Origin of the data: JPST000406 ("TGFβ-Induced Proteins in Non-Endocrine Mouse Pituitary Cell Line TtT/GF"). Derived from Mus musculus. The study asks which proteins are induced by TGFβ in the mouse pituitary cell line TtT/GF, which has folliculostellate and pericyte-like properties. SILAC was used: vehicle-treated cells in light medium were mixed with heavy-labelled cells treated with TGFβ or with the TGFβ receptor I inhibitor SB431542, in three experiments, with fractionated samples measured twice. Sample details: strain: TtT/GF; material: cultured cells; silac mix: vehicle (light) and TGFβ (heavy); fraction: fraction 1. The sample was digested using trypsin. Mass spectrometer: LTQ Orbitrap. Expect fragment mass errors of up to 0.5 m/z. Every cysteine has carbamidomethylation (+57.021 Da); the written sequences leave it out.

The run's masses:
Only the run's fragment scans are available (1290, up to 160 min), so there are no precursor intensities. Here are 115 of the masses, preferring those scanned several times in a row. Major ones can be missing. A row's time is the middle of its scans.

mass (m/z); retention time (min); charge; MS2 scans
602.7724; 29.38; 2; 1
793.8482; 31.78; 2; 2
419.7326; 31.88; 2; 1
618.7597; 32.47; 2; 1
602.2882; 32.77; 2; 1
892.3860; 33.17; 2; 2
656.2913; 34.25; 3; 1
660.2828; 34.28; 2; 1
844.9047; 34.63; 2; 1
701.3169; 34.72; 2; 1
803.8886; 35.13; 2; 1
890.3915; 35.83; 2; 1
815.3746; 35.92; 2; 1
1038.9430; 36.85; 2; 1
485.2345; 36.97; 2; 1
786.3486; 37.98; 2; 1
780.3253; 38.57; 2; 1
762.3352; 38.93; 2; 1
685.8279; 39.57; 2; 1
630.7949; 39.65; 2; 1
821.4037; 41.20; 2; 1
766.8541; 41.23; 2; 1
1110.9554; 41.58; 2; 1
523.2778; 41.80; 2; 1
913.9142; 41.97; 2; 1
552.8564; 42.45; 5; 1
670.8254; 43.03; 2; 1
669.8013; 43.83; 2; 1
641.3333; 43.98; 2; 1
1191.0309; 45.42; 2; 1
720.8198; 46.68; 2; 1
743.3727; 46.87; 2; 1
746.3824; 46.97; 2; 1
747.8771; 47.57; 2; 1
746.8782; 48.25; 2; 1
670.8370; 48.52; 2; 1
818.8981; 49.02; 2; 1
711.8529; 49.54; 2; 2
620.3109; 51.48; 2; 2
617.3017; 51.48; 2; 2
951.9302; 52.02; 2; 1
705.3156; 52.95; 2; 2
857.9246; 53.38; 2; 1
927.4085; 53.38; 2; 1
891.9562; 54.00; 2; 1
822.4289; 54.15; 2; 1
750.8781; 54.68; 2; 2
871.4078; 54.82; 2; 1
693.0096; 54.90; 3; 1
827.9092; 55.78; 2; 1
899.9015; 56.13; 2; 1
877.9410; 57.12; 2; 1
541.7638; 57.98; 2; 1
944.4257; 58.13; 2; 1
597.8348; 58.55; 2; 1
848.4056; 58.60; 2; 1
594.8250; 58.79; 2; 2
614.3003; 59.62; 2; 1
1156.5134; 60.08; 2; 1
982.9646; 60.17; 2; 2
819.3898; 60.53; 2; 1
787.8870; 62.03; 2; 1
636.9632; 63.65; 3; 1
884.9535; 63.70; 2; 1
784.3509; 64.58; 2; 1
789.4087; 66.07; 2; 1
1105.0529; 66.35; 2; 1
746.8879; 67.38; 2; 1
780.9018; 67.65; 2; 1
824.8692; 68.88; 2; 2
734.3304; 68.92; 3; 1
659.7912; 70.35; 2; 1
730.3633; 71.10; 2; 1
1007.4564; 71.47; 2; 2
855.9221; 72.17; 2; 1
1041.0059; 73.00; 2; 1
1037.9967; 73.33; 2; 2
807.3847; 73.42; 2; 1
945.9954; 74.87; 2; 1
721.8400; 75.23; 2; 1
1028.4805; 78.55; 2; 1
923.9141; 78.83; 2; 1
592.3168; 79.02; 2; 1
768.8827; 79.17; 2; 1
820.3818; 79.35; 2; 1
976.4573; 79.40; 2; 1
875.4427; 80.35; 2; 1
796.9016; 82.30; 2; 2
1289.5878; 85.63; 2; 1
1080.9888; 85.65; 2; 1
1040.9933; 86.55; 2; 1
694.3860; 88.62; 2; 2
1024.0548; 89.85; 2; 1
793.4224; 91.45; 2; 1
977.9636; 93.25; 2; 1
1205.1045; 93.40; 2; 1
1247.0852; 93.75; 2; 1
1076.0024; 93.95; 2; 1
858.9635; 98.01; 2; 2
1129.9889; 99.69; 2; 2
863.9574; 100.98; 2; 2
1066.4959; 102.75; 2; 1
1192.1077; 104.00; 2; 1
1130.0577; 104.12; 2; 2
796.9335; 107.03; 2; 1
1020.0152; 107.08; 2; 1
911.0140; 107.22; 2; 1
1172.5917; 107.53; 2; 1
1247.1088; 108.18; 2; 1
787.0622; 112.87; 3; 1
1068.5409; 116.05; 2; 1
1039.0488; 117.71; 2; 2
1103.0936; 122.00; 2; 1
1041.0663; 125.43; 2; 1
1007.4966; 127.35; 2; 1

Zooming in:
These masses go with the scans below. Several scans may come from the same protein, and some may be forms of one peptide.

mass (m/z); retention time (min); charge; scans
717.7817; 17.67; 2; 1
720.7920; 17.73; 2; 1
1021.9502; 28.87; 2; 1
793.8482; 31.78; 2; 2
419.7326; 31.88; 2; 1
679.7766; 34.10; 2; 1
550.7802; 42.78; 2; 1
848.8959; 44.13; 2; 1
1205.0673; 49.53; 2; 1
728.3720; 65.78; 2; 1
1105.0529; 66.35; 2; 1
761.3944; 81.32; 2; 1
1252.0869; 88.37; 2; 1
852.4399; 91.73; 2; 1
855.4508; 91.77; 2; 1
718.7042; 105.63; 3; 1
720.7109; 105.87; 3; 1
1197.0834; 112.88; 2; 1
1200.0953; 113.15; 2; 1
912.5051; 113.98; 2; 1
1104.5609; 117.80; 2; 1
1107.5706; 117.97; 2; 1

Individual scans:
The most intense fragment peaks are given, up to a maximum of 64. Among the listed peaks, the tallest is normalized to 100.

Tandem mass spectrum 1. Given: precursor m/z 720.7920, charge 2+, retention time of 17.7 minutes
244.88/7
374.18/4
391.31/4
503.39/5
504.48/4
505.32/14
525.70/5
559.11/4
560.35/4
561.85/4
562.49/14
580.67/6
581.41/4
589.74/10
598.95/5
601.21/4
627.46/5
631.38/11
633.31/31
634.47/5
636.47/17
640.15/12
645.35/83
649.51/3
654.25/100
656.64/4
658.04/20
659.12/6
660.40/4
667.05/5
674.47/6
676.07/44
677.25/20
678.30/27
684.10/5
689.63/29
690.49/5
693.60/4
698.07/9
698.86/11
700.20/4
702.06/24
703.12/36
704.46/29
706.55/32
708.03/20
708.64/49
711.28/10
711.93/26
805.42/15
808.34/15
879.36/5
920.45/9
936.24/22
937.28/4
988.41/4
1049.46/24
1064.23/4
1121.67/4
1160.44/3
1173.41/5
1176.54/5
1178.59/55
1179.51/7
Annotation:
- y5, 636.47
- y7 +GD, 808.34
- y8 +A, 879.36
- y9 +G, 936.24
- b6, 505.32
- b7 +G, 562.49
- b8 +A, 633.31
- b10 +GD, 805.42
- b11 +D, 920.45
- b12 +E, 1049.46
- b13 +E, 1178.59
- b13++, 589.74
- b14++ +E, 654.25
- y3-H2O, 374.18
- b13-H2O, 1160.44
- precursor-H2O++, 711.93
- b8 iso1, 634.47
- y9 iso1, 937.28
- b13 iso1, 1179.51
Candidate: K[+6.0201]GQGGAGAGDDEEED [very strong, 99%]

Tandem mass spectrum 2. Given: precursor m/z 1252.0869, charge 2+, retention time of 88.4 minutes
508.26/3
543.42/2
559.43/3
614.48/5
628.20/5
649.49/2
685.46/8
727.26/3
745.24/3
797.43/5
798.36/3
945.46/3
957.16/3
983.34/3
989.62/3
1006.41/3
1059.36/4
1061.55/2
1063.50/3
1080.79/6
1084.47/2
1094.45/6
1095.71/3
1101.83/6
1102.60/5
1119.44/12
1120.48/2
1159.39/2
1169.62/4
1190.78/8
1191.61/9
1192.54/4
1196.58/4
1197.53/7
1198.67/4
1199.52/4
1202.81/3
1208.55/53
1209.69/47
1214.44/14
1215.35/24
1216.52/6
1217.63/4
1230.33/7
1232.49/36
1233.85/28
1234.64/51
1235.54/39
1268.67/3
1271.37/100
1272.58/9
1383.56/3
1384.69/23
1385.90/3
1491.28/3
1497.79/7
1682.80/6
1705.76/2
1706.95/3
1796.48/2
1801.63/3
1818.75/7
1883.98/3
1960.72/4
Annotation:
- y6, 685.46
- y8 +FI, 945.46
- y9 +N, 1059.36
- y11 +PD, 1271.37
- y12 +L, 1384.69
- y13 +L, 1497.79
- y15 +GQ, 1682.80
- y17 +SN, 1883.98
- b9, 1006.41
- b10 +L, 1119.44
- b11 +L, 1232.49
- b15, 1705.76
- b16 +I, 1818.75
- b18 +AA, 1960.72
- b11-H2O, 1214.44
- b11-NH3, 1215.35
- b16-NH3, 1801.63
- b10 iso1, 1120.48
- b11-NH3 iso1, 1216.52
- b15 iso1, 1706.95
Candidate: DDEFLSNGQLLPDNFIAACTEK[+6.0201] [very strong, 99%]

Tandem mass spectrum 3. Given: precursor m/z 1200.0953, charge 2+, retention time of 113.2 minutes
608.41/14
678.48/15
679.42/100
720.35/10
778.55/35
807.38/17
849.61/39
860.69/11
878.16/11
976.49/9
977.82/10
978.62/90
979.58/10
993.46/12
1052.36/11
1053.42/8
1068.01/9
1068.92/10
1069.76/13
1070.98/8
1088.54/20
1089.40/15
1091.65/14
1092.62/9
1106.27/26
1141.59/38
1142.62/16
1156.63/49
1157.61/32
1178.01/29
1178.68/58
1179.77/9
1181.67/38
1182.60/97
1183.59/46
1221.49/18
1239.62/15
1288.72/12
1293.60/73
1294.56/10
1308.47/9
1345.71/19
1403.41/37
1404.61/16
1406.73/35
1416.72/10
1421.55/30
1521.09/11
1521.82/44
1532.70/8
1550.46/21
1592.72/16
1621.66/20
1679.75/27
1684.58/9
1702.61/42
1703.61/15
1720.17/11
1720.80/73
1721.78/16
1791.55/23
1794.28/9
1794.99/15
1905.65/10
Annotation:
- y5, 608.41
- y6 +A, 679.42
- y7 +V, 778.55
- y8 +A, 849.61
- y9 +E, 978.62
- y10 +I, 1091.65
- y11 +S, 1178.68
- y12 +D, 1293.60
- y13 +L, 1406.73
- y14 +D, 1521.82
- y15 +A, 1592.72
- y16 +S, 1679.75
- y17 +D, 1794.99
- y20++ +LTE, 1069.76
- b6, 720.35
- b7 +S, 807.38
- b8 +A, 878.16
- b9 +D, 993.46
- b10 +L, 1106.27
- b11 +D, 1221.49
- b12 +S, 1308.47
- b13 +I, 1421.55
- b14 +E, 1550.46
- b15 +A, 1621.66
- b16 +V, 1720.80
- b18 +AN, 1905.65
- b9-NH3, 976.49
- b10-H2O, 1088.54
- b14-H2O, 1532.70
- y9 iso1, 979.58
- y10 iso1, 1092.62
- y11 iso1, 1179.77
- y12 iso1, 1294.56
- b16 iso1, 1721.78
Candidate: NFLTEDSADLDSIEAVANEVLK[+6.0201] [very strong, 99%]

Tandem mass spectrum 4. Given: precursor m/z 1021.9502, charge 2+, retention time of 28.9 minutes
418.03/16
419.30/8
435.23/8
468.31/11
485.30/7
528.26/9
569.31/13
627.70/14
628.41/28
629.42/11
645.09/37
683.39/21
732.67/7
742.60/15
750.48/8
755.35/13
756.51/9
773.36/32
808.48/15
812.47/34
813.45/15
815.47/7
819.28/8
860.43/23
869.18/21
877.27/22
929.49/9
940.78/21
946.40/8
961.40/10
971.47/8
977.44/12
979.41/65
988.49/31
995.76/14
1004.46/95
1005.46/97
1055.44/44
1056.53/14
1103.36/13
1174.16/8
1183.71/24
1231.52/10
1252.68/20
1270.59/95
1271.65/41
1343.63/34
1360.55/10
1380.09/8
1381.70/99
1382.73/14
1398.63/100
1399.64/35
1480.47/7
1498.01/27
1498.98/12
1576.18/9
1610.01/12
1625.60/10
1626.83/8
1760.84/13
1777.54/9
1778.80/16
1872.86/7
Annotation:
- y4, 468.31
- y5 +T, 569.31
- y6 +N, 683.39
- y7 +E, 812.47
- y9 +DQ, 1055.44
- y10 +Q, 1183.71
- y11 +S, 1270.59
- y12 +Q, 1398.63
- b3 +CEQ, 418.03
- b6 +QVQ, 773.36
- b7 +S, 860.43
- b8 +Q, 988.49
- b9 +D, 1103.36
- b10 +Q, 1231.52
- b11 +E, 1360.55
- y11-H2O, 1252.68
- b4-H2O, 528.26
- b5-NH3, 628.41
- b6-H2O, 755.35
- b8-NH3, 971.47
- b16-H2O, 1872.86
- b5-NH3 iso1, 629.42
- y9 iso1, 1056.53
- y11 iso1, 1271.65
- y12 iso1, 1399.64
Candidate: CEQQVQSQDQENTSDLK[+6.0201] [very strong, 99%]

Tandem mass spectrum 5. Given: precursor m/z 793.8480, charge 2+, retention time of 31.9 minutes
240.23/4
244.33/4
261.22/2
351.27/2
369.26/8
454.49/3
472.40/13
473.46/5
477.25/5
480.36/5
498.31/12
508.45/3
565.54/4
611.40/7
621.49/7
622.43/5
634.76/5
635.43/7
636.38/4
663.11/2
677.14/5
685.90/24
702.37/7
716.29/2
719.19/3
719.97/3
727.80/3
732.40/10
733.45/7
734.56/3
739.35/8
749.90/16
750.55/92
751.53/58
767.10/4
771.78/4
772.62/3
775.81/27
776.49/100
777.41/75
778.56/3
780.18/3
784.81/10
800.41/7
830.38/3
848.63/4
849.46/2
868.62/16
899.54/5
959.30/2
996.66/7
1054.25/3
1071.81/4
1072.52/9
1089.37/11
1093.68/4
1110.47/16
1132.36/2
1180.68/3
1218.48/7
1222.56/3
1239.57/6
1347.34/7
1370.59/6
Annotation:
- y2 +SK[+6.0201], 240.23
- y3 +E, 369.26
- y4 +E, 498.31
- y5 +I, 611.40
- y6 +Q, 739.35
- y7 +E, 868.62
- y8 +Q, 996.66
- y9 +N, 1110.47
- y10 +E, 1239.57
- y11 +M, 1370.59
- y11++, 685.90
- y12++ +E, 750.55
- b4, 477.25
- b6 +NQ, 719.19
- b9 +EQI, 1089.37
- b10 +E, 1218.48
- b11 +E, 1347.34
- y3-H2O, 351.27
- y10-NH3, 1222.56
- b6-NH3, 702.37
- b7-H2O, 830.38
- b8-NH3, 959.30
- b9-NH3, 1072.52
- precursor-H2O++, 784.81
Candidate: SEMENQEQIEESK[+6.0201] [very strong, 99%]

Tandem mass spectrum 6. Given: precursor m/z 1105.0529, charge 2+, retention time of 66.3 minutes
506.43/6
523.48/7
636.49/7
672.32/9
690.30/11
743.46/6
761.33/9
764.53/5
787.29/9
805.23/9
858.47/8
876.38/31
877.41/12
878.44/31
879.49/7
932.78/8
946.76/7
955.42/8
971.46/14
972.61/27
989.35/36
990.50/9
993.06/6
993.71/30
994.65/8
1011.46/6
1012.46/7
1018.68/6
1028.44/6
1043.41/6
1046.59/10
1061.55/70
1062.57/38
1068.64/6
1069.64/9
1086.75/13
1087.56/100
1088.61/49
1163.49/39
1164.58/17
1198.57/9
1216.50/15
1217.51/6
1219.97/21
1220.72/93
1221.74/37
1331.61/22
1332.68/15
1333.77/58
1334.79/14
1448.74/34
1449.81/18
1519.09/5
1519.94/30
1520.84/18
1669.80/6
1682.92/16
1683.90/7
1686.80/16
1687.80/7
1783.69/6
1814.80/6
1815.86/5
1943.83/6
Annotation:
- y4, 523.48
- y5 +I, 636.49
- y6 +Q, 764.53
- y7 +N, 878.44
- y8 +D, 993.71
- y10 +GL, 1163.49
- y11 +G, 1220.72
- y12 +I, 1333.77
- y13 +D, 1448.74
- y14 +A, 1519.94
- y15 +Y, 1682.92
- y19++, 1069.64
- b6, 690.30
- b7 +A, 761.33
- b8 +D, 876.38
- b9 +I, 989.35
- b10 +G, 1046.59
- b12 +GL, 1216.50
- b13 +D, 1331.61
- b16 +NQI, 1686.80
- b17 +Q, 1814.80
- b18 +E, 1943.83
- y4-NH3, 506.43
- b6-H2O, 672.32
- b7-H2O, 743.46
- b8-H2O, 858.47
- b9-H2O, 971.46
- b9-NH3, 972.61
- b10-H2O, 1028.44
- b12-H2O, 1198.57
- b16-NH3, 1669.80
- b8 iso1, 877.41
- y7 iso1, 879.49
- b9 iso1, 990.50
- y8 iso1, 994.65
- y10 iso1, 1164.58
- b12 iso1, 1217.51
- y11 iso1, 1221.74
- b13 iso1, 1332.68
- y12 iso1, 1334.79
- y13 iso1, 1449.81
- y14 iso1, 1520.84
- y15 iso1, 1683.90
- b16 iso1, 1687.80
- b17 iso1, 1815.86
Candidate: APQETYADIGGLDNQIQEIK[+6.0201] [very strong, 99%]

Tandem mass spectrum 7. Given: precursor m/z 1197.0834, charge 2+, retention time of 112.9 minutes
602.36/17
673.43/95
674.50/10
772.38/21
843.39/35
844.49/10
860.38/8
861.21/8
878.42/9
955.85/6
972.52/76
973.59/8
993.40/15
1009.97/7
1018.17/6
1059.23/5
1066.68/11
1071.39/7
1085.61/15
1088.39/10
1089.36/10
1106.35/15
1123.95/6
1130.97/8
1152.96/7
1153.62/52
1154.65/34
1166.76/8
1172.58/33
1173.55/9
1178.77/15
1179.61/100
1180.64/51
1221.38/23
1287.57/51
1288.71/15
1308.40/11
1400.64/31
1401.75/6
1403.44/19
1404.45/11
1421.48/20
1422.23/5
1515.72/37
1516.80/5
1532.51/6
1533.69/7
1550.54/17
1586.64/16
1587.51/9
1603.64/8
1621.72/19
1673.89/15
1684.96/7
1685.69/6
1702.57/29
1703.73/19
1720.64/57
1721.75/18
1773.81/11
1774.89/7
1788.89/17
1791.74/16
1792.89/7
Against scan 3, this peptide measures about 6.02 Da lighter. Recurring here: that scan's b9, b10, b11, b12, b13, b14, b15 and b16. Shifted by that mass: that scan's y5 to 602.36, y6 to 673.43, y7 to 772.38, y8 to 843.39, y9 to 972.52.
Annotation:
- y5, 602.36
- y6 +A, 673.43
- y7 +V, 772.38
- y8 +A, 843.39
- y9 +E, 972.52
- y10 +I, 1085.61
- y11 +S, 1172.58
- y12 +D, 1287.57
- y13 +L, 1400.64
- y14 +D, 1515.72
- y15 +A, 1586.64
- y16 +S, 1673.89
- y17 +D, 1788.89
- y19++ +TE, 1009.97
- y20++ +L, 1066.68
- b8, 878.42
- b9 +D, 993.40
- b10 +L, 1106.35
- b11 +D, 1221.38
- b12 +S, 1308.40
- b13 +I, 1421.48
- b14 +E, 1550.54
- b15 +A, 1621.72
- b16 +V, 1720.64
- b17 +A, 1791.74
- y21-H2O++, 1130.97
- b8-H2O, 860.38
- b10-H2O, 1088.39
- b13-H2O, 1403.44
- b14-H2O, 1532.51
- b14-NH3, 1533.69
- b15-H2O, 1603.64
- b16-H2O, 1702.57
- b17-H2O, 1773.81
- y6 iso1, 674.50
- y8 iso1, 844.49
- y9 iso1, 973.59
- y11 iso1, 1173.55
- y12 iso1, 1288.71
- y13 iso1, 1401.75
- b13-H2O iso1, 1404.45
- y14 iso1, 1516.80
- y15 iso1, 1587.51
- b16 iso1, 1721.75
- b17-H2O iso1, 1774.89
- b17 iso1, 1792.89
Candidate: NFLTEDSADLDSIEAVANEVLK [very strong, 99%]

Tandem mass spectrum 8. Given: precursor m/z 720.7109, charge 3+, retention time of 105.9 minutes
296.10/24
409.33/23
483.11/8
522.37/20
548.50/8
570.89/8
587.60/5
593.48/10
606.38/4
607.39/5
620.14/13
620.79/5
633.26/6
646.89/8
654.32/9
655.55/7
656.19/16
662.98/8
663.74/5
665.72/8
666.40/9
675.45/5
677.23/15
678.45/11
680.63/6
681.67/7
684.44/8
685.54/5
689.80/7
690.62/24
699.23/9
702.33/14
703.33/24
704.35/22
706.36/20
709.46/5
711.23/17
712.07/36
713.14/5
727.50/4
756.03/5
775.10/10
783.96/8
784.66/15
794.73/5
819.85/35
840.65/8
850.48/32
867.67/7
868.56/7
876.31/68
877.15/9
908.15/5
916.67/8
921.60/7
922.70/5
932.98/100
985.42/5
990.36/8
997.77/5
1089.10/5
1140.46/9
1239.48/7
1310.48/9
Annotation:
- y2 +DR[+6.0201], 296.10
- y3 +L, 409.33
- y4 +L, 522.37
- y5 +A, 593.48
- y8 +GAE, 850.48
- y9 +A, 921.60
- b5, 483.11
- b7 +DE, 727.50
- b8 +L, 840.65
- b11 +AND, 1140.46
- b11++, 570.89
- b12 +V, 1239.48
- b12++, 620.14
- b13 +A, 1310.48
- b13++, 656.19
- b14++ +G, 684.44
- b16++ +AE, 784.66
- b17++ +A, 819.85
- b18++ +L, 876.31
- b19++ +L, 932.98
- b7-H2O, 709.46
- b13-H2O++, 646.89
- b14-H2O++, 675.45
- b18-H2O++, 867.67
Candidate: ALINADELANDVAGAEALLDR[+6.0201] [very strong, 99%]

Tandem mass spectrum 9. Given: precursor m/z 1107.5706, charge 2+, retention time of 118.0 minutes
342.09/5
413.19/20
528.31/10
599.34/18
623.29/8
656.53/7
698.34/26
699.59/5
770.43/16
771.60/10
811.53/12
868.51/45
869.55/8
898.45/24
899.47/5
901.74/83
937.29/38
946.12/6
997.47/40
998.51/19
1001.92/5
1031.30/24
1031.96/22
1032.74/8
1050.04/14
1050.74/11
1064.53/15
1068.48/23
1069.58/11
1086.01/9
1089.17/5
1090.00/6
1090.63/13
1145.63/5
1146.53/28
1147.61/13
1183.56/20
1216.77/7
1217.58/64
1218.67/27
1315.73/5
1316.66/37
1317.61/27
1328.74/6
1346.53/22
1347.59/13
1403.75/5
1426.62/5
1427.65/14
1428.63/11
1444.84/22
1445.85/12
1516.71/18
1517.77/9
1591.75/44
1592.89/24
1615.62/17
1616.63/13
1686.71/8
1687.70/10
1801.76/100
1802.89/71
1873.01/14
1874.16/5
Annotation:
- y4, 528.31
- y5 +A, 599.34
- y6 +V, 698.34
- y7 +I, 811.53
- y8 +G, 868.51
- y10 +DY, 1146.53
- y11 +A, 1217.58
- y12 +V, 1316.66
- y13 +Q, 1444.84
- y14 +F, 1591.75
- y16++ +PI, 901.74
- y17 +A, 1873.01
- y17++, 937.29
- y19++ +PE, 1050.04
- b3 +DPE, 342.09
- b6 +API, 623.29
- b7 +F, 770.43
- b8 +Q, 898.45
- b9 +V, 997.47
- b10 +A, 1068.48
- b11 +D, 1183.56
- b12 +Y, 1346.53
- b13 +G, 1403.75
- b14 +I, 1516.71
- b15 +V, 1615.62
- b16 +A, 1686.71
- y13-H2O, 1426.62
- y13-NH3, 1427.65
- b12-H2O, 1328.74
- y3 or b4, 413.19
- b17 or y16, 1801.76
- b7 iso1, 771.60
- y8 iso1, 869.55
- b8 iso1, 899.47
- b9 iso1, 998.51
- b10 iso1, 1069.58
- y10 iso1, 1147.61
- y11 iso1, 1218.67
- y12 iso1, 1317.61
- b12 iso1, 1347.59
- y13-NH3 iso1, 1428.63
- y13 iso1, 1445.85
- b14 iso1, 1517.77
- y14 iso1, 1592.89
- b15 iso1, 1616.63
- y17 iso1, 1874.16
Candidate: DPEAPIFQVADYGIVADLFK[+6.0201] [very strong, 99%]

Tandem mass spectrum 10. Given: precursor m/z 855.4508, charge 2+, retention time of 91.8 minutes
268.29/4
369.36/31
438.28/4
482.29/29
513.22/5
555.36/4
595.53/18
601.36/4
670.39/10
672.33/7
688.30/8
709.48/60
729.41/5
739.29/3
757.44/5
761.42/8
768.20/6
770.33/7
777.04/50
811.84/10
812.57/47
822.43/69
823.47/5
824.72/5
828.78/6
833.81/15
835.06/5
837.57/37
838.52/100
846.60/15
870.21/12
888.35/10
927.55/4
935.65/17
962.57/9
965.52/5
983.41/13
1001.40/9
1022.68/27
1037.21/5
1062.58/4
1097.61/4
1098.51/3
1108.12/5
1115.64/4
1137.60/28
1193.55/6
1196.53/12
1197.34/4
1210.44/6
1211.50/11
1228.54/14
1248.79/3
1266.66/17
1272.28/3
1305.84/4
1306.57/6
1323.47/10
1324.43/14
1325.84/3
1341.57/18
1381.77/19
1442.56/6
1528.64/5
Annotation:
- y2 +SR[+6.0201], 268.29
- y3 +T, 369.36
- y4 +L, 482.29
- y5 +L, 595.53
- y6 +N, 709.48
- y7 +L, 822.43
- y8 +I, 935.65
- y9 +S, 1022.68
- y10 +D, 1137.60
- y11 +E, 1266.66
- y12 +D, 1381.77
- y14++ +GT, 770.33
- b7, 688.30
- b9 +SI, 888.35
- b10 +L, 1001.40
- b11 +N, 1115.64
- b12 +L, 1228.54
- b13 +L, 1341.57
- b14 +T, 1442.56
- y11-H2O, 1248.79
- y14-H2O++, 761.42
- b6-H2O, 555.36
- b7-H2O, 670.39
- b8-H2O, 757.44
- b9-H2O, 870.21
- b10-H2O, 983.41
- b11-H2O, 1097.61
- b12-NH3, 1211.50
- precursor-H2O++, 846.60
- y7 iso1, 823.47
Candidate: GLGTDEDSILNLLTSR[+6.0201] [very strong, 99%]

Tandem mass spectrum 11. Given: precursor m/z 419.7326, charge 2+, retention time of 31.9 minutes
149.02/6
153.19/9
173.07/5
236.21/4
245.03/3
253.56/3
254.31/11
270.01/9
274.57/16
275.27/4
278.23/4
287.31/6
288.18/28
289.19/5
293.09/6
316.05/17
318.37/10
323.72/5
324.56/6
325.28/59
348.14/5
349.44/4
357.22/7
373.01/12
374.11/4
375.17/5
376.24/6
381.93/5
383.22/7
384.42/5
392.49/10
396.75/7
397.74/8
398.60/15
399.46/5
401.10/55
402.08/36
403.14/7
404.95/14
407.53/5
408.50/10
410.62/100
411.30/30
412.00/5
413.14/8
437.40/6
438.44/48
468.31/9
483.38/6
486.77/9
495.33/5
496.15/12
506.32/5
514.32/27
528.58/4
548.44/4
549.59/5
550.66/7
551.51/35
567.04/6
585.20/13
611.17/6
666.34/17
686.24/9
Annotation:
- y1 +K[+6.0201], 153.19
- y2 +T, 254.31
- y3 +A, 325.28
- y4 +I, 438.44
- y5 +L, 551.51
- y6 +D, 666.34
- b2 +DG, 173.07
- b3 +D, 288.18
- b4 +L, 401.10
- b5 +I, 514.32
- b6 +A, 585.20
- b7 +T, 686.24
- y2-H2O, 236.21
- b3-H2O, 270.01
- b4-H2O, 383.22
- b5-H2O, 496.15
- precursor-H2O++, 410.62
Candidate: DGDLIATK[+6.0201] [very strong, 99%]

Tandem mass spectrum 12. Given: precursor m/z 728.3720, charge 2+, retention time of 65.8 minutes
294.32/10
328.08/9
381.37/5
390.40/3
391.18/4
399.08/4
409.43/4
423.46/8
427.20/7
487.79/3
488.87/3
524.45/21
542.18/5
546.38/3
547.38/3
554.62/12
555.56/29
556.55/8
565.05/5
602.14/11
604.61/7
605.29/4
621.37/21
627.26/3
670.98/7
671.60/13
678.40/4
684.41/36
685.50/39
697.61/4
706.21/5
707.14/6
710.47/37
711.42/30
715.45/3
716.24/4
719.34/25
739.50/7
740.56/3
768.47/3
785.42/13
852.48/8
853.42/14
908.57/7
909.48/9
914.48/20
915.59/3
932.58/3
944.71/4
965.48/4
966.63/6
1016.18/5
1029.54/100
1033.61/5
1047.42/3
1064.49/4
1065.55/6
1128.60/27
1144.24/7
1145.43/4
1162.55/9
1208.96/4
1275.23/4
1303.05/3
Annotation:
- y2 +LR[+6.0201], 294.32
- y3 +E, 423.46
- y4 +T, 524.45
- y7 +ENF, 914.48
- y8 +D, 1029.54
- y9 +V, 1128.60
- y9++, 565.05
- y10++ +L, 621.37
- b3 +VDL, 328.08
- b4 +V, 427.20
- b5 +D, 542.18
- b8 +ENF, 932.58
- b9 +T, 1033.61
- b10 +E, 1162.55
- b4-H2O, 409.43
- y5 or b6, 671.60
- y6 or b7, 785.42
- precursor-H2O++, 719.34
Candidate: VDLVDENFTELR[+6.0201] [very strong, 99%]

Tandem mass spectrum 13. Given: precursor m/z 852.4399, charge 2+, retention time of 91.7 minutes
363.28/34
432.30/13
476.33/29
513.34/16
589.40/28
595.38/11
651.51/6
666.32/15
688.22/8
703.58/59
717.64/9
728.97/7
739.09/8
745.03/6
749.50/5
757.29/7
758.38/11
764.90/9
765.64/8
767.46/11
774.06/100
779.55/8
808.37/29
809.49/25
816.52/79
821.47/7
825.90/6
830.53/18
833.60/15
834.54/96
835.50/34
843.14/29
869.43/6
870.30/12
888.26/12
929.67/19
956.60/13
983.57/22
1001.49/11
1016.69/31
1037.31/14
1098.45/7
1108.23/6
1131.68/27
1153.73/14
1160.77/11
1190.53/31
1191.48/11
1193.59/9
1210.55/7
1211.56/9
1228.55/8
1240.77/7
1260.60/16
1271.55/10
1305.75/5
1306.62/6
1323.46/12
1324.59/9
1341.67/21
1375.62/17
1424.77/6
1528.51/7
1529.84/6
Relative to scan 10, the neutral mass is about 6.02 Da lighter. Shared peaks include that scan's b7, b10, b12 and b13. Shifted by that mass: scan 10's y3 to 363.28, y4 to 476.33, y5 to 589.40, y6 to 703.58, y7 to 816.52.
Annotation:
- y3 +TSR, 363.28
- y4 +L, 476.33
- y5 +L, 589.40
- y6 +N, 703.58
- y7 +L, 816.52
- y8 +I, 929.67
- y9 +S, 1016.69
- y10 +D, 1131.68
- y11 +E, 1260.60
- y12 +D, 1375.62
- y13++ +T, 739.09
- y14++ +G, 767.46
- b7, 688.22
- b10 +SIL, 1001.49
- b12 +NL, 1228.55
- b13 +L, 1341.67
- b15 +TS, 1529.84
- b8-H2O, 757.29
- b10-H2O, 983.57
- b11-NH3, 1098.45
- b12-H2O, 1210.55
- b12-NH3, 1211.56
- b14-H2O, 1424.77
Candidate: GLGTDEDSILNLLTSR [very strong, 99%]

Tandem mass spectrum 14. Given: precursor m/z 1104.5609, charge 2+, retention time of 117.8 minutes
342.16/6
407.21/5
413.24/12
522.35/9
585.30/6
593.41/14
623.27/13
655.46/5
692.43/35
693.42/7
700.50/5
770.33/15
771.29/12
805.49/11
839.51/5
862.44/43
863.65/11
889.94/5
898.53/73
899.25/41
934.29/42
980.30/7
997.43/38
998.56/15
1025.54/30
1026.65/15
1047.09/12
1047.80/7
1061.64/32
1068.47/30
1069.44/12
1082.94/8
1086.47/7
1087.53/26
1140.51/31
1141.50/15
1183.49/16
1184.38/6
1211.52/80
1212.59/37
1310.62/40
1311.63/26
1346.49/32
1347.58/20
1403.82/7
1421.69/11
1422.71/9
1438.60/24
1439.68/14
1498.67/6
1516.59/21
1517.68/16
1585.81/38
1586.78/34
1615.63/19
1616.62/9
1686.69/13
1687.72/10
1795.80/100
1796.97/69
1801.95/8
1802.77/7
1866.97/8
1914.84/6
Compared with scan 9, this peptide measures about 6.02 Da lighter. Shared peaks include scan 9's b7, b9, b10, b11, b12, b14, b15 and b16. Moved by the same mass: scan 9's y4 to 522.35, y5 to 593.41, y6 to 692.43, y7 to 805.49, y8 to 862.44.
Annotation:
- y3 +LFK, 407.21
- y4 +D, 522.35
- y5 +A, 593.41
- y6 +V, 692.43
- y7 +I, 805.49
- y8 +G, 862.44
- y9 +Y, 1025.54
- y10 +D, 1140.51
- y11 +A, 1211.52
- y12 +V, 1310.62
- y13 +Q, 1438.60
- y14 +F, 1585.81
- y16 +PI, 1795.80
- y17 +A, 1866.97
- y17++, 934.29
- y19++ +PE, 1047.09
- b3 +DPE, 342.16
- b4 +A, 413.24
- b6 +PI, 623.27
- b7 +F, 770.33
- b9 +QV, 997.43
- b10 +A, 1068.47
- b11 +D, 1183.49
- b12 +Y, 1346.49
- b14 +GI, 1516.59
- b15 +V, 1615.63
- b16 +A, 1686.69
- b17 +D, 1801.95
- b18 +L, 1914.84
- y13-NH3, 1421.69
- b9-NH3, 980.30
- b14-H2O, 1498.67
- y16++ or b8, 898.53
- y6 iso1, 693.42
- y9 iso1, 1026.65
- b10 iso1, 1069.44
- y10 iso1, 1141.50
- b11 iso1, 1184.38
- y11 iso1, 1212.59
- y12 iso1, 1311.63
- b12 iso1, 1347.58
- y13-NH3 iso1, 1422.71
- y13 iso1, 1439.68
- b14 iso1, 1517.68
- y14 iso1, 1586.78
- b15 iso1, 1616.62
- b16 iso1, 1687.72
- y16 iso1, 1796.97
- b17 iso1, 1802.77
Candidate: DPEAPIFQVADYGIVADLFK [very strong, 99%]

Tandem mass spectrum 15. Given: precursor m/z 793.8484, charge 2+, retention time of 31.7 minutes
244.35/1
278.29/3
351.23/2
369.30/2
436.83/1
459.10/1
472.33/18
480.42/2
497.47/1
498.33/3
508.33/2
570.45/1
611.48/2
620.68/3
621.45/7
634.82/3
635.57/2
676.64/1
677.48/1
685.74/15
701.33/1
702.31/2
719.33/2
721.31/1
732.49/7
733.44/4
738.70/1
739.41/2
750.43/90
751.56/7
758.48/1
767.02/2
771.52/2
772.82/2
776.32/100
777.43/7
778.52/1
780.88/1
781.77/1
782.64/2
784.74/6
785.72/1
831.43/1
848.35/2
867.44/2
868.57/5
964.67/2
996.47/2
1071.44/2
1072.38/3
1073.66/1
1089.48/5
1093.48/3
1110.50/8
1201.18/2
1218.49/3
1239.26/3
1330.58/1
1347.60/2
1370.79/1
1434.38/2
The same precursor as scan 5 and at about the same time. Shared peaks include that scan's b10, y4, y5, y6, y7, y9, y11++ and y12++.
Annotation:
- y4, 498.33
- y5 +I, 611.48
- y6 +Q, 739.41
- y7 +E, 868.57
- y9 +NQ, 1110.50
- y11++ +ME, 685.74
- y12++ +E, 750.43
- b7, 848.35
- b9 +QI, 1089.48
- b10 +E, 1218.49
- y3-H2O, 351.23
- y9-NH3, 1093.48
- b9-NH3, 1072.38
Candidate: SEMENQEQIEESK[+6.0201] [very strong, 99%]

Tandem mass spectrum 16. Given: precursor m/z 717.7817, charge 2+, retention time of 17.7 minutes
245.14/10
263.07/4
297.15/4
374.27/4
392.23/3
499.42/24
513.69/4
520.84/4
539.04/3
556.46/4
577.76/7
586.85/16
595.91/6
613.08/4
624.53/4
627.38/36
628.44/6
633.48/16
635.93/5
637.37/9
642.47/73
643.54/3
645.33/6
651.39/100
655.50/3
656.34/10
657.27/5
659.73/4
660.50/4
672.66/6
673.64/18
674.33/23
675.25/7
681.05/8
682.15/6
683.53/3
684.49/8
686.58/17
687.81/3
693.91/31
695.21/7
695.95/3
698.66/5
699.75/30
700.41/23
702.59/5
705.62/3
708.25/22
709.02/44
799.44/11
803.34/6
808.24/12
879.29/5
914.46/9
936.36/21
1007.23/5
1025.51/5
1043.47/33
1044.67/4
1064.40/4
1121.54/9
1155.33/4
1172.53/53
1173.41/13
Against scan 1, this peptide measures about 6.02 Da lighter. Shared peaks include that scan's y7, y8 and y9. Shifted by that mass: that scan's b6 to 499.42, b7 to 556.46, b8 to 627.38, b10 to 799.44, b11 to 914.46.
Annotation:
- y2 +ED, 263.07
- y3 +E, 392.23
- y7, 808.24
- y8 +A, 879.29
- y9 +G, 936.36
- y11 +GA, 1064.40
- y12 +G, 1121.54
- b6, 499.42
- b7 +G, 556.46
- b8 +A, 627.38
- b9 +G, 684.49
- b10 +D, 799.44
- b11 +D, 914.46
- b12 +E, 1043.47
- b13 +E, 1172.53
- b13++, 586.85
- b14++ +E, 651.39
- y2-H2O, 245.14
- y3-H2O, 374.27
- b3-NH3, 297.15
- b12-H2O, 1025.51
- b14-H2O++, 642.47
- precursor-H2O++, 709.02
- b8 iso1, 628.44
- b12 iso1, 1044.67
- b13 iso1, 1173.41
Candidate: KGQGGAGAGDDEEED [very strong, 99%]

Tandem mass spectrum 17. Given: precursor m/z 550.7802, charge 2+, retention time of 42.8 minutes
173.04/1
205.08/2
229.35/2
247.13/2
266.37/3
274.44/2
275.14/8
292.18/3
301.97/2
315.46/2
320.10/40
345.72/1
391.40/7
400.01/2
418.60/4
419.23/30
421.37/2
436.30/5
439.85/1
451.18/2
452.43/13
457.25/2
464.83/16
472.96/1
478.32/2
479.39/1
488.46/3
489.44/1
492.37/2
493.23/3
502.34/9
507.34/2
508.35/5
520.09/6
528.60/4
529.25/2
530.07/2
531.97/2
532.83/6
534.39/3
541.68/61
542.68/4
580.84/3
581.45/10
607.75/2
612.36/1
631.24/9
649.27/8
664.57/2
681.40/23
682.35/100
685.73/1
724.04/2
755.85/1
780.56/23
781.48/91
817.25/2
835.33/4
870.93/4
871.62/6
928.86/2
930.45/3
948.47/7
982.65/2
Annotation:
- y2 +LK[+6.0201], 266.37
- y4 +GE, 452.43
- y5 +E, 581.45
- y6 +T, 682.35
- y7 +V, 781.48
- y8++ +F, 464.83
- y9++ +G, 493.23
- b3 +DGF, 320.10
- b4 +V, 419.23
- b6 +TE, 649.27
- b8 +GE, 835.33
- b9 +L, 948.47
- b5-H2O, 502.34
- b6-H2O, 631.24
- b9-H2O, 930.45
- a3, 292.18
- precursor-H2O++, 541.68
Candidate: DGFVTEGELK[+6.0201] [very strong, 99%]

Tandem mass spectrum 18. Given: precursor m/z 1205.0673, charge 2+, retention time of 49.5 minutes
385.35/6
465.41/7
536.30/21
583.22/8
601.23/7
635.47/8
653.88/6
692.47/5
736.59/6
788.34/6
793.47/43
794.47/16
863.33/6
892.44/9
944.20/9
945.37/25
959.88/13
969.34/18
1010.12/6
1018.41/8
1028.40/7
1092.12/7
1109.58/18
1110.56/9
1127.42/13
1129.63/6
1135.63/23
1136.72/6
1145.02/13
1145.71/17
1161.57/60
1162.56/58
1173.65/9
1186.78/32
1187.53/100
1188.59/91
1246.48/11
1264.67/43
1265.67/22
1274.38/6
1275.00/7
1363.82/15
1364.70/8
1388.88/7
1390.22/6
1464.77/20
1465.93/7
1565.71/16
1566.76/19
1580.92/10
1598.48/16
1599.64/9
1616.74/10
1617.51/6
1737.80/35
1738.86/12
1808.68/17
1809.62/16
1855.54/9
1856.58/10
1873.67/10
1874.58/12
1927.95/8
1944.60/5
Annotation:
- y5, 465.41
- y6 +A, 536.30
- y7 +V, 635.47
- y8 +T, 736.59
- y9 +G, 793.47
- y10 +V, 892.44
- y12 +DQ, 1135.63
- y13 +E, 1264.67
- y14 +V, 1363.82
- y15 +T, 1464.77
- y16 +T, 1565.71
- y18 +GD, 1737.80
- y20++ +QA, 969.34
- b5, 601.23
- b9, 945.37
- b15, 1616.74
- b5-H2O, 583.22
- b10-H2O, 1028.40
- b11-H2O, 1127.42
- b19-NH3, 1927.95
- a10, 1018.41
- y9 iso1, 794.47
- y12 iso1, 1136.72
- y13 iso1, 1265.67
- y14 iso1, 1364.70
- y15 iso1, 1465.93
- y18 iso1, 1738.86
Candidate: EDEVQAGDTTVEDQVGTVASGPAK[+6.0201] [very strong, 99%]

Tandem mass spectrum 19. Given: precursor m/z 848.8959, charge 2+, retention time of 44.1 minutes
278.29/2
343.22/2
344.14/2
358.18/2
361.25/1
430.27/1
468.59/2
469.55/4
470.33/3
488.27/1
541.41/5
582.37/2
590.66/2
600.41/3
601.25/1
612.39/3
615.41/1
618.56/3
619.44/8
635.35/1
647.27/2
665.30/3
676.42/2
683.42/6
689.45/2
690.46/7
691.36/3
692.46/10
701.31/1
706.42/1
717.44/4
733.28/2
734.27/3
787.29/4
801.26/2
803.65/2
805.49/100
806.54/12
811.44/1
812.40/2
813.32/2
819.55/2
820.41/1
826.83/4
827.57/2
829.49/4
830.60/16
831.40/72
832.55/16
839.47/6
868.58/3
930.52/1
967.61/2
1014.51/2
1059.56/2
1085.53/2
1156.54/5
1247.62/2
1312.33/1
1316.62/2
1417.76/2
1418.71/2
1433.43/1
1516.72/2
Annotation:
- y4, 541.41
- y5 +A, 612.39
- y6 +A, 683.42
- y9 +VGQ, 967.61
- b8, 829.49
- b10 +GQ, 1014.51
- b12 +AA, 1156.54
- b13 +C, 1316.62
- b15 +EA, 1516.72
Candidate: DVAVSEEVGQAACEAR[+6.0201] [strong, 90%]

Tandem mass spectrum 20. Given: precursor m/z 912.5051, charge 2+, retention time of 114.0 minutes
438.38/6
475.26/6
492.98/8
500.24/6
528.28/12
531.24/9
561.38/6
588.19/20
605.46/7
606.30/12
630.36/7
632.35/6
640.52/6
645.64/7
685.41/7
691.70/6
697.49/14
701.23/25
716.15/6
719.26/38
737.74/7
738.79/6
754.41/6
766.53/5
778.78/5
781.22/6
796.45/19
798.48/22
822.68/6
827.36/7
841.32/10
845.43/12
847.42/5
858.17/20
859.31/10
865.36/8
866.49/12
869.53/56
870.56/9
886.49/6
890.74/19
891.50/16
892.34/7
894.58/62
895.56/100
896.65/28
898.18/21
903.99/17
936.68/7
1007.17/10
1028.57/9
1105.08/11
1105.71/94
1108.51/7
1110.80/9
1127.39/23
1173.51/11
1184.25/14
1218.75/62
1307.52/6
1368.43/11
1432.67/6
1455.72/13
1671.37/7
Annotation:
- y6, 640.52
- y7 +G, 697.49
- y8 +V, 796.45
- y11 +PVL, 1105.71
- y12 +I, 1218.75
- y14 +TI, 1432.67
- b4, 492.98
- b5 +I, 606.30
- b6 +I, 719.26
- b9 +PVL, 1028.57
- b10 +V, 1127.39
- b14, 1455.72
- b4-H2O, 475.26
- b5-H2O, 588.19
- b6-H2O, 701.23
- b7-H2O, 798.48
Candidate: DEFTIIPVLVGALSESK[+6.0201] [very strong, 99%]

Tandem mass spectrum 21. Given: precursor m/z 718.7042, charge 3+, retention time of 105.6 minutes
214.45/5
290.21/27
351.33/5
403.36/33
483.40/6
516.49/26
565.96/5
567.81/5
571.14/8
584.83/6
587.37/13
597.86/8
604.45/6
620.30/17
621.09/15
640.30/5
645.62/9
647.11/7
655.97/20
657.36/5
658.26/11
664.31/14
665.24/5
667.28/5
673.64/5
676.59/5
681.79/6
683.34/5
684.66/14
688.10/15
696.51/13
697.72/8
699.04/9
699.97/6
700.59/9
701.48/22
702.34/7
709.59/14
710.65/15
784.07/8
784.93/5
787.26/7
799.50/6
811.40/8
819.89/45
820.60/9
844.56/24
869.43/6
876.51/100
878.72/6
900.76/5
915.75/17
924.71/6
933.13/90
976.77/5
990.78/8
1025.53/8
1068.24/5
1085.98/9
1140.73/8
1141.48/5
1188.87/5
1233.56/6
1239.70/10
Against scan 8, the neutral mass is about 6.02 Da lighter. Shared peaks include that scan's b11++, b12, b12++, b13++, b14++, b17++, b18++ and b19++. Shifted by that mass: that scan's y2 to 290.21, y3 to 403.36, y4 to 516.49, y5 to 587.37, y8 to 844.56.
Annotation:
- y2 +DR, 290.21
- y3 +L, 403.36
- y4 +L, 516.49
- y5 +A, 587.37
- y8 +GAE, 844.56
- y9 +A, 915.75
- y13++, 658.26
- b5, 483.40
- b10, 1025.53
- b11 +D, 1140.73
- b11++, 571.14
- b12 +V, 1239.70
- b12++, 620.30
- b13++ +A, 655.97
- b14++ +G, 684.66
- b17++ +AEA, 819.89
- b18++ +L, 876.51
- b19++ +L, 933.13
- b20++ +D, 990.78
- b13-H2O++, 647.11
Candidate: ALINADELANDVAGAEALLDR [very strong, 99%]

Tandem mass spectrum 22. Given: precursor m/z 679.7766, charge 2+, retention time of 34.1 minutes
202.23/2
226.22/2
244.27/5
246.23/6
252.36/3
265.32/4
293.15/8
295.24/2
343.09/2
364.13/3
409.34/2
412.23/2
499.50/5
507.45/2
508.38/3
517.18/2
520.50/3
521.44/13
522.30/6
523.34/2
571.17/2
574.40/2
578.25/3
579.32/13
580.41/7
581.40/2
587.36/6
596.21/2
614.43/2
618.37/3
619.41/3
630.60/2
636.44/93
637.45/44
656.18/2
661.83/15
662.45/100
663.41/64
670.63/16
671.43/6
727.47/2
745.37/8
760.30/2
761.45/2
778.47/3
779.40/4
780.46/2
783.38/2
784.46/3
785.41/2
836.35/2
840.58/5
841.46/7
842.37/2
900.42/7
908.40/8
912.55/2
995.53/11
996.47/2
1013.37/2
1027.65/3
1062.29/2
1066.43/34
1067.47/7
Annotation:
- y4, 412.23
- y7 +DMS, 745.37
- y8 +Y, 908.40
- y9 +S, 995.53
- y10 +A, 1066.43
- b2 +YE, 293.15
- b3 +A, 364.13
- b5 +SY, 614.43
- precursor-H2O++, 670.63
- y9 iso1, 996.47
- y10 iso1, 1067.47
Candidate: YEASYDMSDSGK[+6.0201] [strong, 90%]

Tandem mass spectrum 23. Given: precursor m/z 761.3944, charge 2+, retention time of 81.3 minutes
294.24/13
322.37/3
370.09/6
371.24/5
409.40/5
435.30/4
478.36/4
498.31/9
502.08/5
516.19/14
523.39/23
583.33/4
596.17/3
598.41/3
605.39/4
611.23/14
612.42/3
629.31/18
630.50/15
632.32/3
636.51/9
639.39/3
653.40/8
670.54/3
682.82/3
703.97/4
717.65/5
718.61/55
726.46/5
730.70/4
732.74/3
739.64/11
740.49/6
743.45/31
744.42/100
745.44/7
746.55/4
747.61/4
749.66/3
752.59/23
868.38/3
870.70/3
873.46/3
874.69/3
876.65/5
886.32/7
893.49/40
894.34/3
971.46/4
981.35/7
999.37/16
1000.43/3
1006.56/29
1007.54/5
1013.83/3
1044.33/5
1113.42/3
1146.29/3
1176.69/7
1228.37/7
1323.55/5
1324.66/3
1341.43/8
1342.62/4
Annotation:
- y2 +LR[+6.0201], 294.24
- y3 +D, 409.40
- y4 +N, 523.39
- y5 +I, 636.51
- y7 +QE, 893.49
- y8 +I, 1006.56
- y10 +GL, 1176.69
- y11++ +E, 653.40
- y12++ +T, 703.97
- b5, 516.19
- b6 +I, 629.31
- b8 +QE, 886.32
- b9 +I, 999.37
- b10 +N, 1113.42
- b11 +D, 1228.37
- b12 +L, 1341.43
- b5-H2O, 498.31
- b6-H2O, 611.23
- b8-H2O, 868.38
- b9-H2O, 981.35
- b12-H2O, 1323.55
- a9, 971.46
- precursor-H2O++, 752.59
- b6-H2O iso1, 612.42
- y7 iso1, 894.34
- b9 iso1, 1000.43
- y8 iso1, 1007.54
- b12 iso1, 1342.62
Candidate: DTEGLIQEINDLR[+6.0201] [very strong, 99%]

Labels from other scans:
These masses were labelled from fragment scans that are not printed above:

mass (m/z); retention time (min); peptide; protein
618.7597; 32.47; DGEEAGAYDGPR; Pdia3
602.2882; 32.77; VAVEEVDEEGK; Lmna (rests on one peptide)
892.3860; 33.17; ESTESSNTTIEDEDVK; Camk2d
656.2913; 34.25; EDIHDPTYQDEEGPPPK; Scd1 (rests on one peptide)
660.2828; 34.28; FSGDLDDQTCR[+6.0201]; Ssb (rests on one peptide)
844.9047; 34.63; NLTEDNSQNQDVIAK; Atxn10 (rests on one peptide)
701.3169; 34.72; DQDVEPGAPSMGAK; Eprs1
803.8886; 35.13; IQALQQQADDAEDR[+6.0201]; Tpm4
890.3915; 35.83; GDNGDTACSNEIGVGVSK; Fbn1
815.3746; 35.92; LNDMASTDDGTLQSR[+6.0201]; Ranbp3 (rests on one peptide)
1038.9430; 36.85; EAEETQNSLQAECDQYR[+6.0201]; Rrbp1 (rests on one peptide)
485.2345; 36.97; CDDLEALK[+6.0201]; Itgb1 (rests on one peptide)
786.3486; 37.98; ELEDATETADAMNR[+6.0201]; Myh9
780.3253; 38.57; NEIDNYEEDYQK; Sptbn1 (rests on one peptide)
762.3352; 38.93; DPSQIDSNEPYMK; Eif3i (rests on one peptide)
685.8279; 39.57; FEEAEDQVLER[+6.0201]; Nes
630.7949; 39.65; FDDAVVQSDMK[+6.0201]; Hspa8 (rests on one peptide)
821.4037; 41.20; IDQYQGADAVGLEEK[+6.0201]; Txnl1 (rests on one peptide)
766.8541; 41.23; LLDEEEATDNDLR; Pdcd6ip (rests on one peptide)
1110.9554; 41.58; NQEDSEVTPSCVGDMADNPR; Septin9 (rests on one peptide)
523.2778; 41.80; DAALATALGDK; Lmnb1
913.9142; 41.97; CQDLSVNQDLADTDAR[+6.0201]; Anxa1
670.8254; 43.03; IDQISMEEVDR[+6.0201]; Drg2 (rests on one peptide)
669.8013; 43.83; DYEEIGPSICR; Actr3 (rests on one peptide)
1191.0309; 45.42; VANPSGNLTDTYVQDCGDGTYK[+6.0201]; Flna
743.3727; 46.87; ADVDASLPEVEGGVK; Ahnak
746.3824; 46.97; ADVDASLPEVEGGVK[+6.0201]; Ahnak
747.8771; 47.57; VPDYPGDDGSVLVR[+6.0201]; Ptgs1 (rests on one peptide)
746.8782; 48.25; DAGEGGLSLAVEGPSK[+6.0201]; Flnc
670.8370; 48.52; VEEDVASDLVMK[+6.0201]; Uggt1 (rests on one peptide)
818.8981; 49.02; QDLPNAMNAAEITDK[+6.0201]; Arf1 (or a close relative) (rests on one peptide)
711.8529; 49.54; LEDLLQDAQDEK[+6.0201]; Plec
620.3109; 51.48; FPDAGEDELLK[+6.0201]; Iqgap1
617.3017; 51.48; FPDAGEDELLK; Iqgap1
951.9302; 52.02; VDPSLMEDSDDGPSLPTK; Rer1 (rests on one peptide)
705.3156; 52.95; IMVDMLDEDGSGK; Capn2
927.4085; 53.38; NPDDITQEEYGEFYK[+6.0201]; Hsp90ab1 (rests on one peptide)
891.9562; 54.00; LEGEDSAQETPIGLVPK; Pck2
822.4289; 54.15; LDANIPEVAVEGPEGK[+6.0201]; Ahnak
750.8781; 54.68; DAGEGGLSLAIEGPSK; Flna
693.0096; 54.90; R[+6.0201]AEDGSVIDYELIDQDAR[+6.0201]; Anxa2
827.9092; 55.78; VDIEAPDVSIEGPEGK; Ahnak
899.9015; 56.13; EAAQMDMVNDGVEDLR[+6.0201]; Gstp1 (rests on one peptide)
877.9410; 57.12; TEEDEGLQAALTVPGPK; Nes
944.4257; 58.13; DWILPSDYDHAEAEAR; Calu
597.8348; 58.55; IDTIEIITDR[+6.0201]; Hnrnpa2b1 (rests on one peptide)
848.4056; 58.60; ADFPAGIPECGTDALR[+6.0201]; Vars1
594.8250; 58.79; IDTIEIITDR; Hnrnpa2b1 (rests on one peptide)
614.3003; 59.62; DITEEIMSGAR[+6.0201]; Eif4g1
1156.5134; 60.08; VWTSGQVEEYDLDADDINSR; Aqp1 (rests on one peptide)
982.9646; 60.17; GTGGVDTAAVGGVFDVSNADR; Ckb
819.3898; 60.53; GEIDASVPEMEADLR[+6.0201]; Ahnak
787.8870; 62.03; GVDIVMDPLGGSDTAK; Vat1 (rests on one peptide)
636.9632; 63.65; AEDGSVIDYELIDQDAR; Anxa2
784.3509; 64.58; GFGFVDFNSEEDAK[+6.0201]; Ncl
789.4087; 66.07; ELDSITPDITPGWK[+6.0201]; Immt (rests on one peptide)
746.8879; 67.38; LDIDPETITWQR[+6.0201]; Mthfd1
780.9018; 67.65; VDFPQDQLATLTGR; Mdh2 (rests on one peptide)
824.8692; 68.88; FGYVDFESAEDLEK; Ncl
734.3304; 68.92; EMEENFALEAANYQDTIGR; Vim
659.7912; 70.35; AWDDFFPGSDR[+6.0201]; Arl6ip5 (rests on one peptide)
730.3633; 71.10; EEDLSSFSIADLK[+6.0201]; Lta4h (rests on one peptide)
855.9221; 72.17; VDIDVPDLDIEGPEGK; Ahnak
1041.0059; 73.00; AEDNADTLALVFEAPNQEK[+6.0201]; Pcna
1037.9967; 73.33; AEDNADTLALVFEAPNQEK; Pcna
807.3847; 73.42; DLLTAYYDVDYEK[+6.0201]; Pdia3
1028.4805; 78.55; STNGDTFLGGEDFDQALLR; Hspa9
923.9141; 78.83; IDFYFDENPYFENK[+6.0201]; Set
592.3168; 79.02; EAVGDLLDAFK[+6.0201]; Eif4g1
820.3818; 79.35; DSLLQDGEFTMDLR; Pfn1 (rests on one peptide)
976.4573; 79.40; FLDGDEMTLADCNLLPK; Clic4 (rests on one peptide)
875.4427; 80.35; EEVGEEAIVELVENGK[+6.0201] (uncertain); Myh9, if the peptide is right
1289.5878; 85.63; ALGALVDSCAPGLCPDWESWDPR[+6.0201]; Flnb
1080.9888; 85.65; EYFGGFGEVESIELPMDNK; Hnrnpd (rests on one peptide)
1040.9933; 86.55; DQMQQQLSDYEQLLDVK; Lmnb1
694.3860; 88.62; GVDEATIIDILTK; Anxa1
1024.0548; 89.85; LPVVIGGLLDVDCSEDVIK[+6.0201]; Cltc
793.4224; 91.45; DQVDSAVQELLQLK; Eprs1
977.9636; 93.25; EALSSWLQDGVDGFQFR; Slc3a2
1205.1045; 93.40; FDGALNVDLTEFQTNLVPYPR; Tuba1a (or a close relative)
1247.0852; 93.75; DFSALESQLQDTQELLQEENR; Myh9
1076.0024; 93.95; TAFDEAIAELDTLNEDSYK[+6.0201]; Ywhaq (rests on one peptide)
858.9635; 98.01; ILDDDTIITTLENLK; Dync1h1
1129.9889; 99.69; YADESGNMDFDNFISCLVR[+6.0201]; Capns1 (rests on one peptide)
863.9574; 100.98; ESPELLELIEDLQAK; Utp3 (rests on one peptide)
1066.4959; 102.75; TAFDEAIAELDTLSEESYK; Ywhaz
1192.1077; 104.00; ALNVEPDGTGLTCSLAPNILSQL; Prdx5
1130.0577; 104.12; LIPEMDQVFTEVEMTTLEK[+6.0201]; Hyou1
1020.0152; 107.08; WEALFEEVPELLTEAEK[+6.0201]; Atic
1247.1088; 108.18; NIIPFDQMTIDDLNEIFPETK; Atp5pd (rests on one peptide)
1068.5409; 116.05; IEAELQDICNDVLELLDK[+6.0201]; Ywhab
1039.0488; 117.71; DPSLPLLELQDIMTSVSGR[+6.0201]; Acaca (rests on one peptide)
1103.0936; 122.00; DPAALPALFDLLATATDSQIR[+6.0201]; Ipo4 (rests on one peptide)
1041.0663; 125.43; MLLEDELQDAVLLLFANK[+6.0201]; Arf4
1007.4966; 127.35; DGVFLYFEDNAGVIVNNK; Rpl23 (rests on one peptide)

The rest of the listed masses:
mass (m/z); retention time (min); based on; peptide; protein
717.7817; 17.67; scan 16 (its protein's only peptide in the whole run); KGQGGAGAGDDEEED; Rps9 (rests on one peptide)
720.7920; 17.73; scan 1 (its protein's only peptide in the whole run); K[+6.0201]GQGGAGAGDDEEED; Rps9 (rests on one peptide)
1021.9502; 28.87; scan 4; CEQQVQSQDQENTSDLK[+6.0201]; Lrrfip1
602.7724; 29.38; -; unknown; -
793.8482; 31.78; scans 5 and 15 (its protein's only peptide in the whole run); SEMENQEQIEESK[+6.0201]; Tmx3 (rests on one peptide)
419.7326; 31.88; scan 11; DGDLIATK[+6.0201]; Calu
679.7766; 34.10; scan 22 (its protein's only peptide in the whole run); YEASYDMSDSGK[+6.0201]; Pfkp (rests on one peptide)
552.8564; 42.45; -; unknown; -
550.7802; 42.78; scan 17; DGFVTEGELK[+6.0201]; a variant or close relative of Calu
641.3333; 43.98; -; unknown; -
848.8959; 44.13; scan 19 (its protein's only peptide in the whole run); DVAVSEEVGQAACEAR[+6.0201]; Fblim1 (rests on one peptide)
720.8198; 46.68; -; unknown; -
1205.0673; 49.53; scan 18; EDEVQAGDTTVEDQVGTVASGPAK[+6.0201]; Lrrfip1
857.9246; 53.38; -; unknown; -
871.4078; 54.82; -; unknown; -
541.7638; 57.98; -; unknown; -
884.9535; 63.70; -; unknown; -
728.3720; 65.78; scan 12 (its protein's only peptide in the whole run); VDLVDENFTELR[+6.0201]; Ube2k (rests on one peptide)
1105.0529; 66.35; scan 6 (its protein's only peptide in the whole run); APQETYADIGGLDNQIQEIK[+6.0201]; Psmc1 (rests on one peptide)
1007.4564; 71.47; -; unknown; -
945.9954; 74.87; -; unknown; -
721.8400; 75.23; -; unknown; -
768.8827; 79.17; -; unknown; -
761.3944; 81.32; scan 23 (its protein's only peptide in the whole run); DTEGLIQEINDLR[+6.0201]; Ppfibp1 (rests on one peptide)
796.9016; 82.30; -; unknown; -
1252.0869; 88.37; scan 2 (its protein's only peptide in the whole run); DDEFLSNGQLLPDNFIAACTEK[+6.0201]; Esd (rests on one peptide)
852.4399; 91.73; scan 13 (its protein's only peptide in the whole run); GLGTDEDSILNLLTSR; Anxa5 (rests on one peptide)
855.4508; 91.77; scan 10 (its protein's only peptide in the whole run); GLGTDEDSILNLLTSR[+6.0201]; Anxa5 (rests on one peptide)
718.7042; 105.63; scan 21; ALINADELANDVAGAEALLDR; Sptan1
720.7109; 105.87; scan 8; ALINADELANDVAGAEALLDR[+6.0201]; Sptan1
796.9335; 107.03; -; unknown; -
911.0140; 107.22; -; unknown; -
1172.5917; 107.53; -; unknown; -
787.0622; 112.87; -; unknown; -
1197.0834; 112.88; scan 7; NFLTEDSADLDSIEAVANEVLK; Lamb1
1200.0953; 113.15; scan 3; NFLTEDSADLDSIEAVANEVLK[+6.0201]; Lamb1
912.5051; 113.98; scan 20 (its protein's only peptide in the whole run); DEFTIIPVLVGALSESK[+6.0201]; Memo1 (rests on one peptide)
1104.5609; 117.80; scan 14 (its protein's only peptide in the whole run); DPEAPIFQVADYGIVADLFK; Etfa (rests on one peptide)
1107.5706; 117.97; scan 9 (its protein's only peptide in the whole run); DPEAPIFQVADYGIVADLFK[+6.0201]; Etfa (rests on one peptide)

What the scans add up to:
- Scans 4 and 18: 2 peptides of Leucine-rich repeat flightless-interacting protein 1 (Lrrfip1, Q3UZ39). These scans cover residues 311-327 and 409-432 of its 729 residues.
- Scans 11 and 17: 2 peptides of Calumenin (Calu, O35887) or of its close relatives.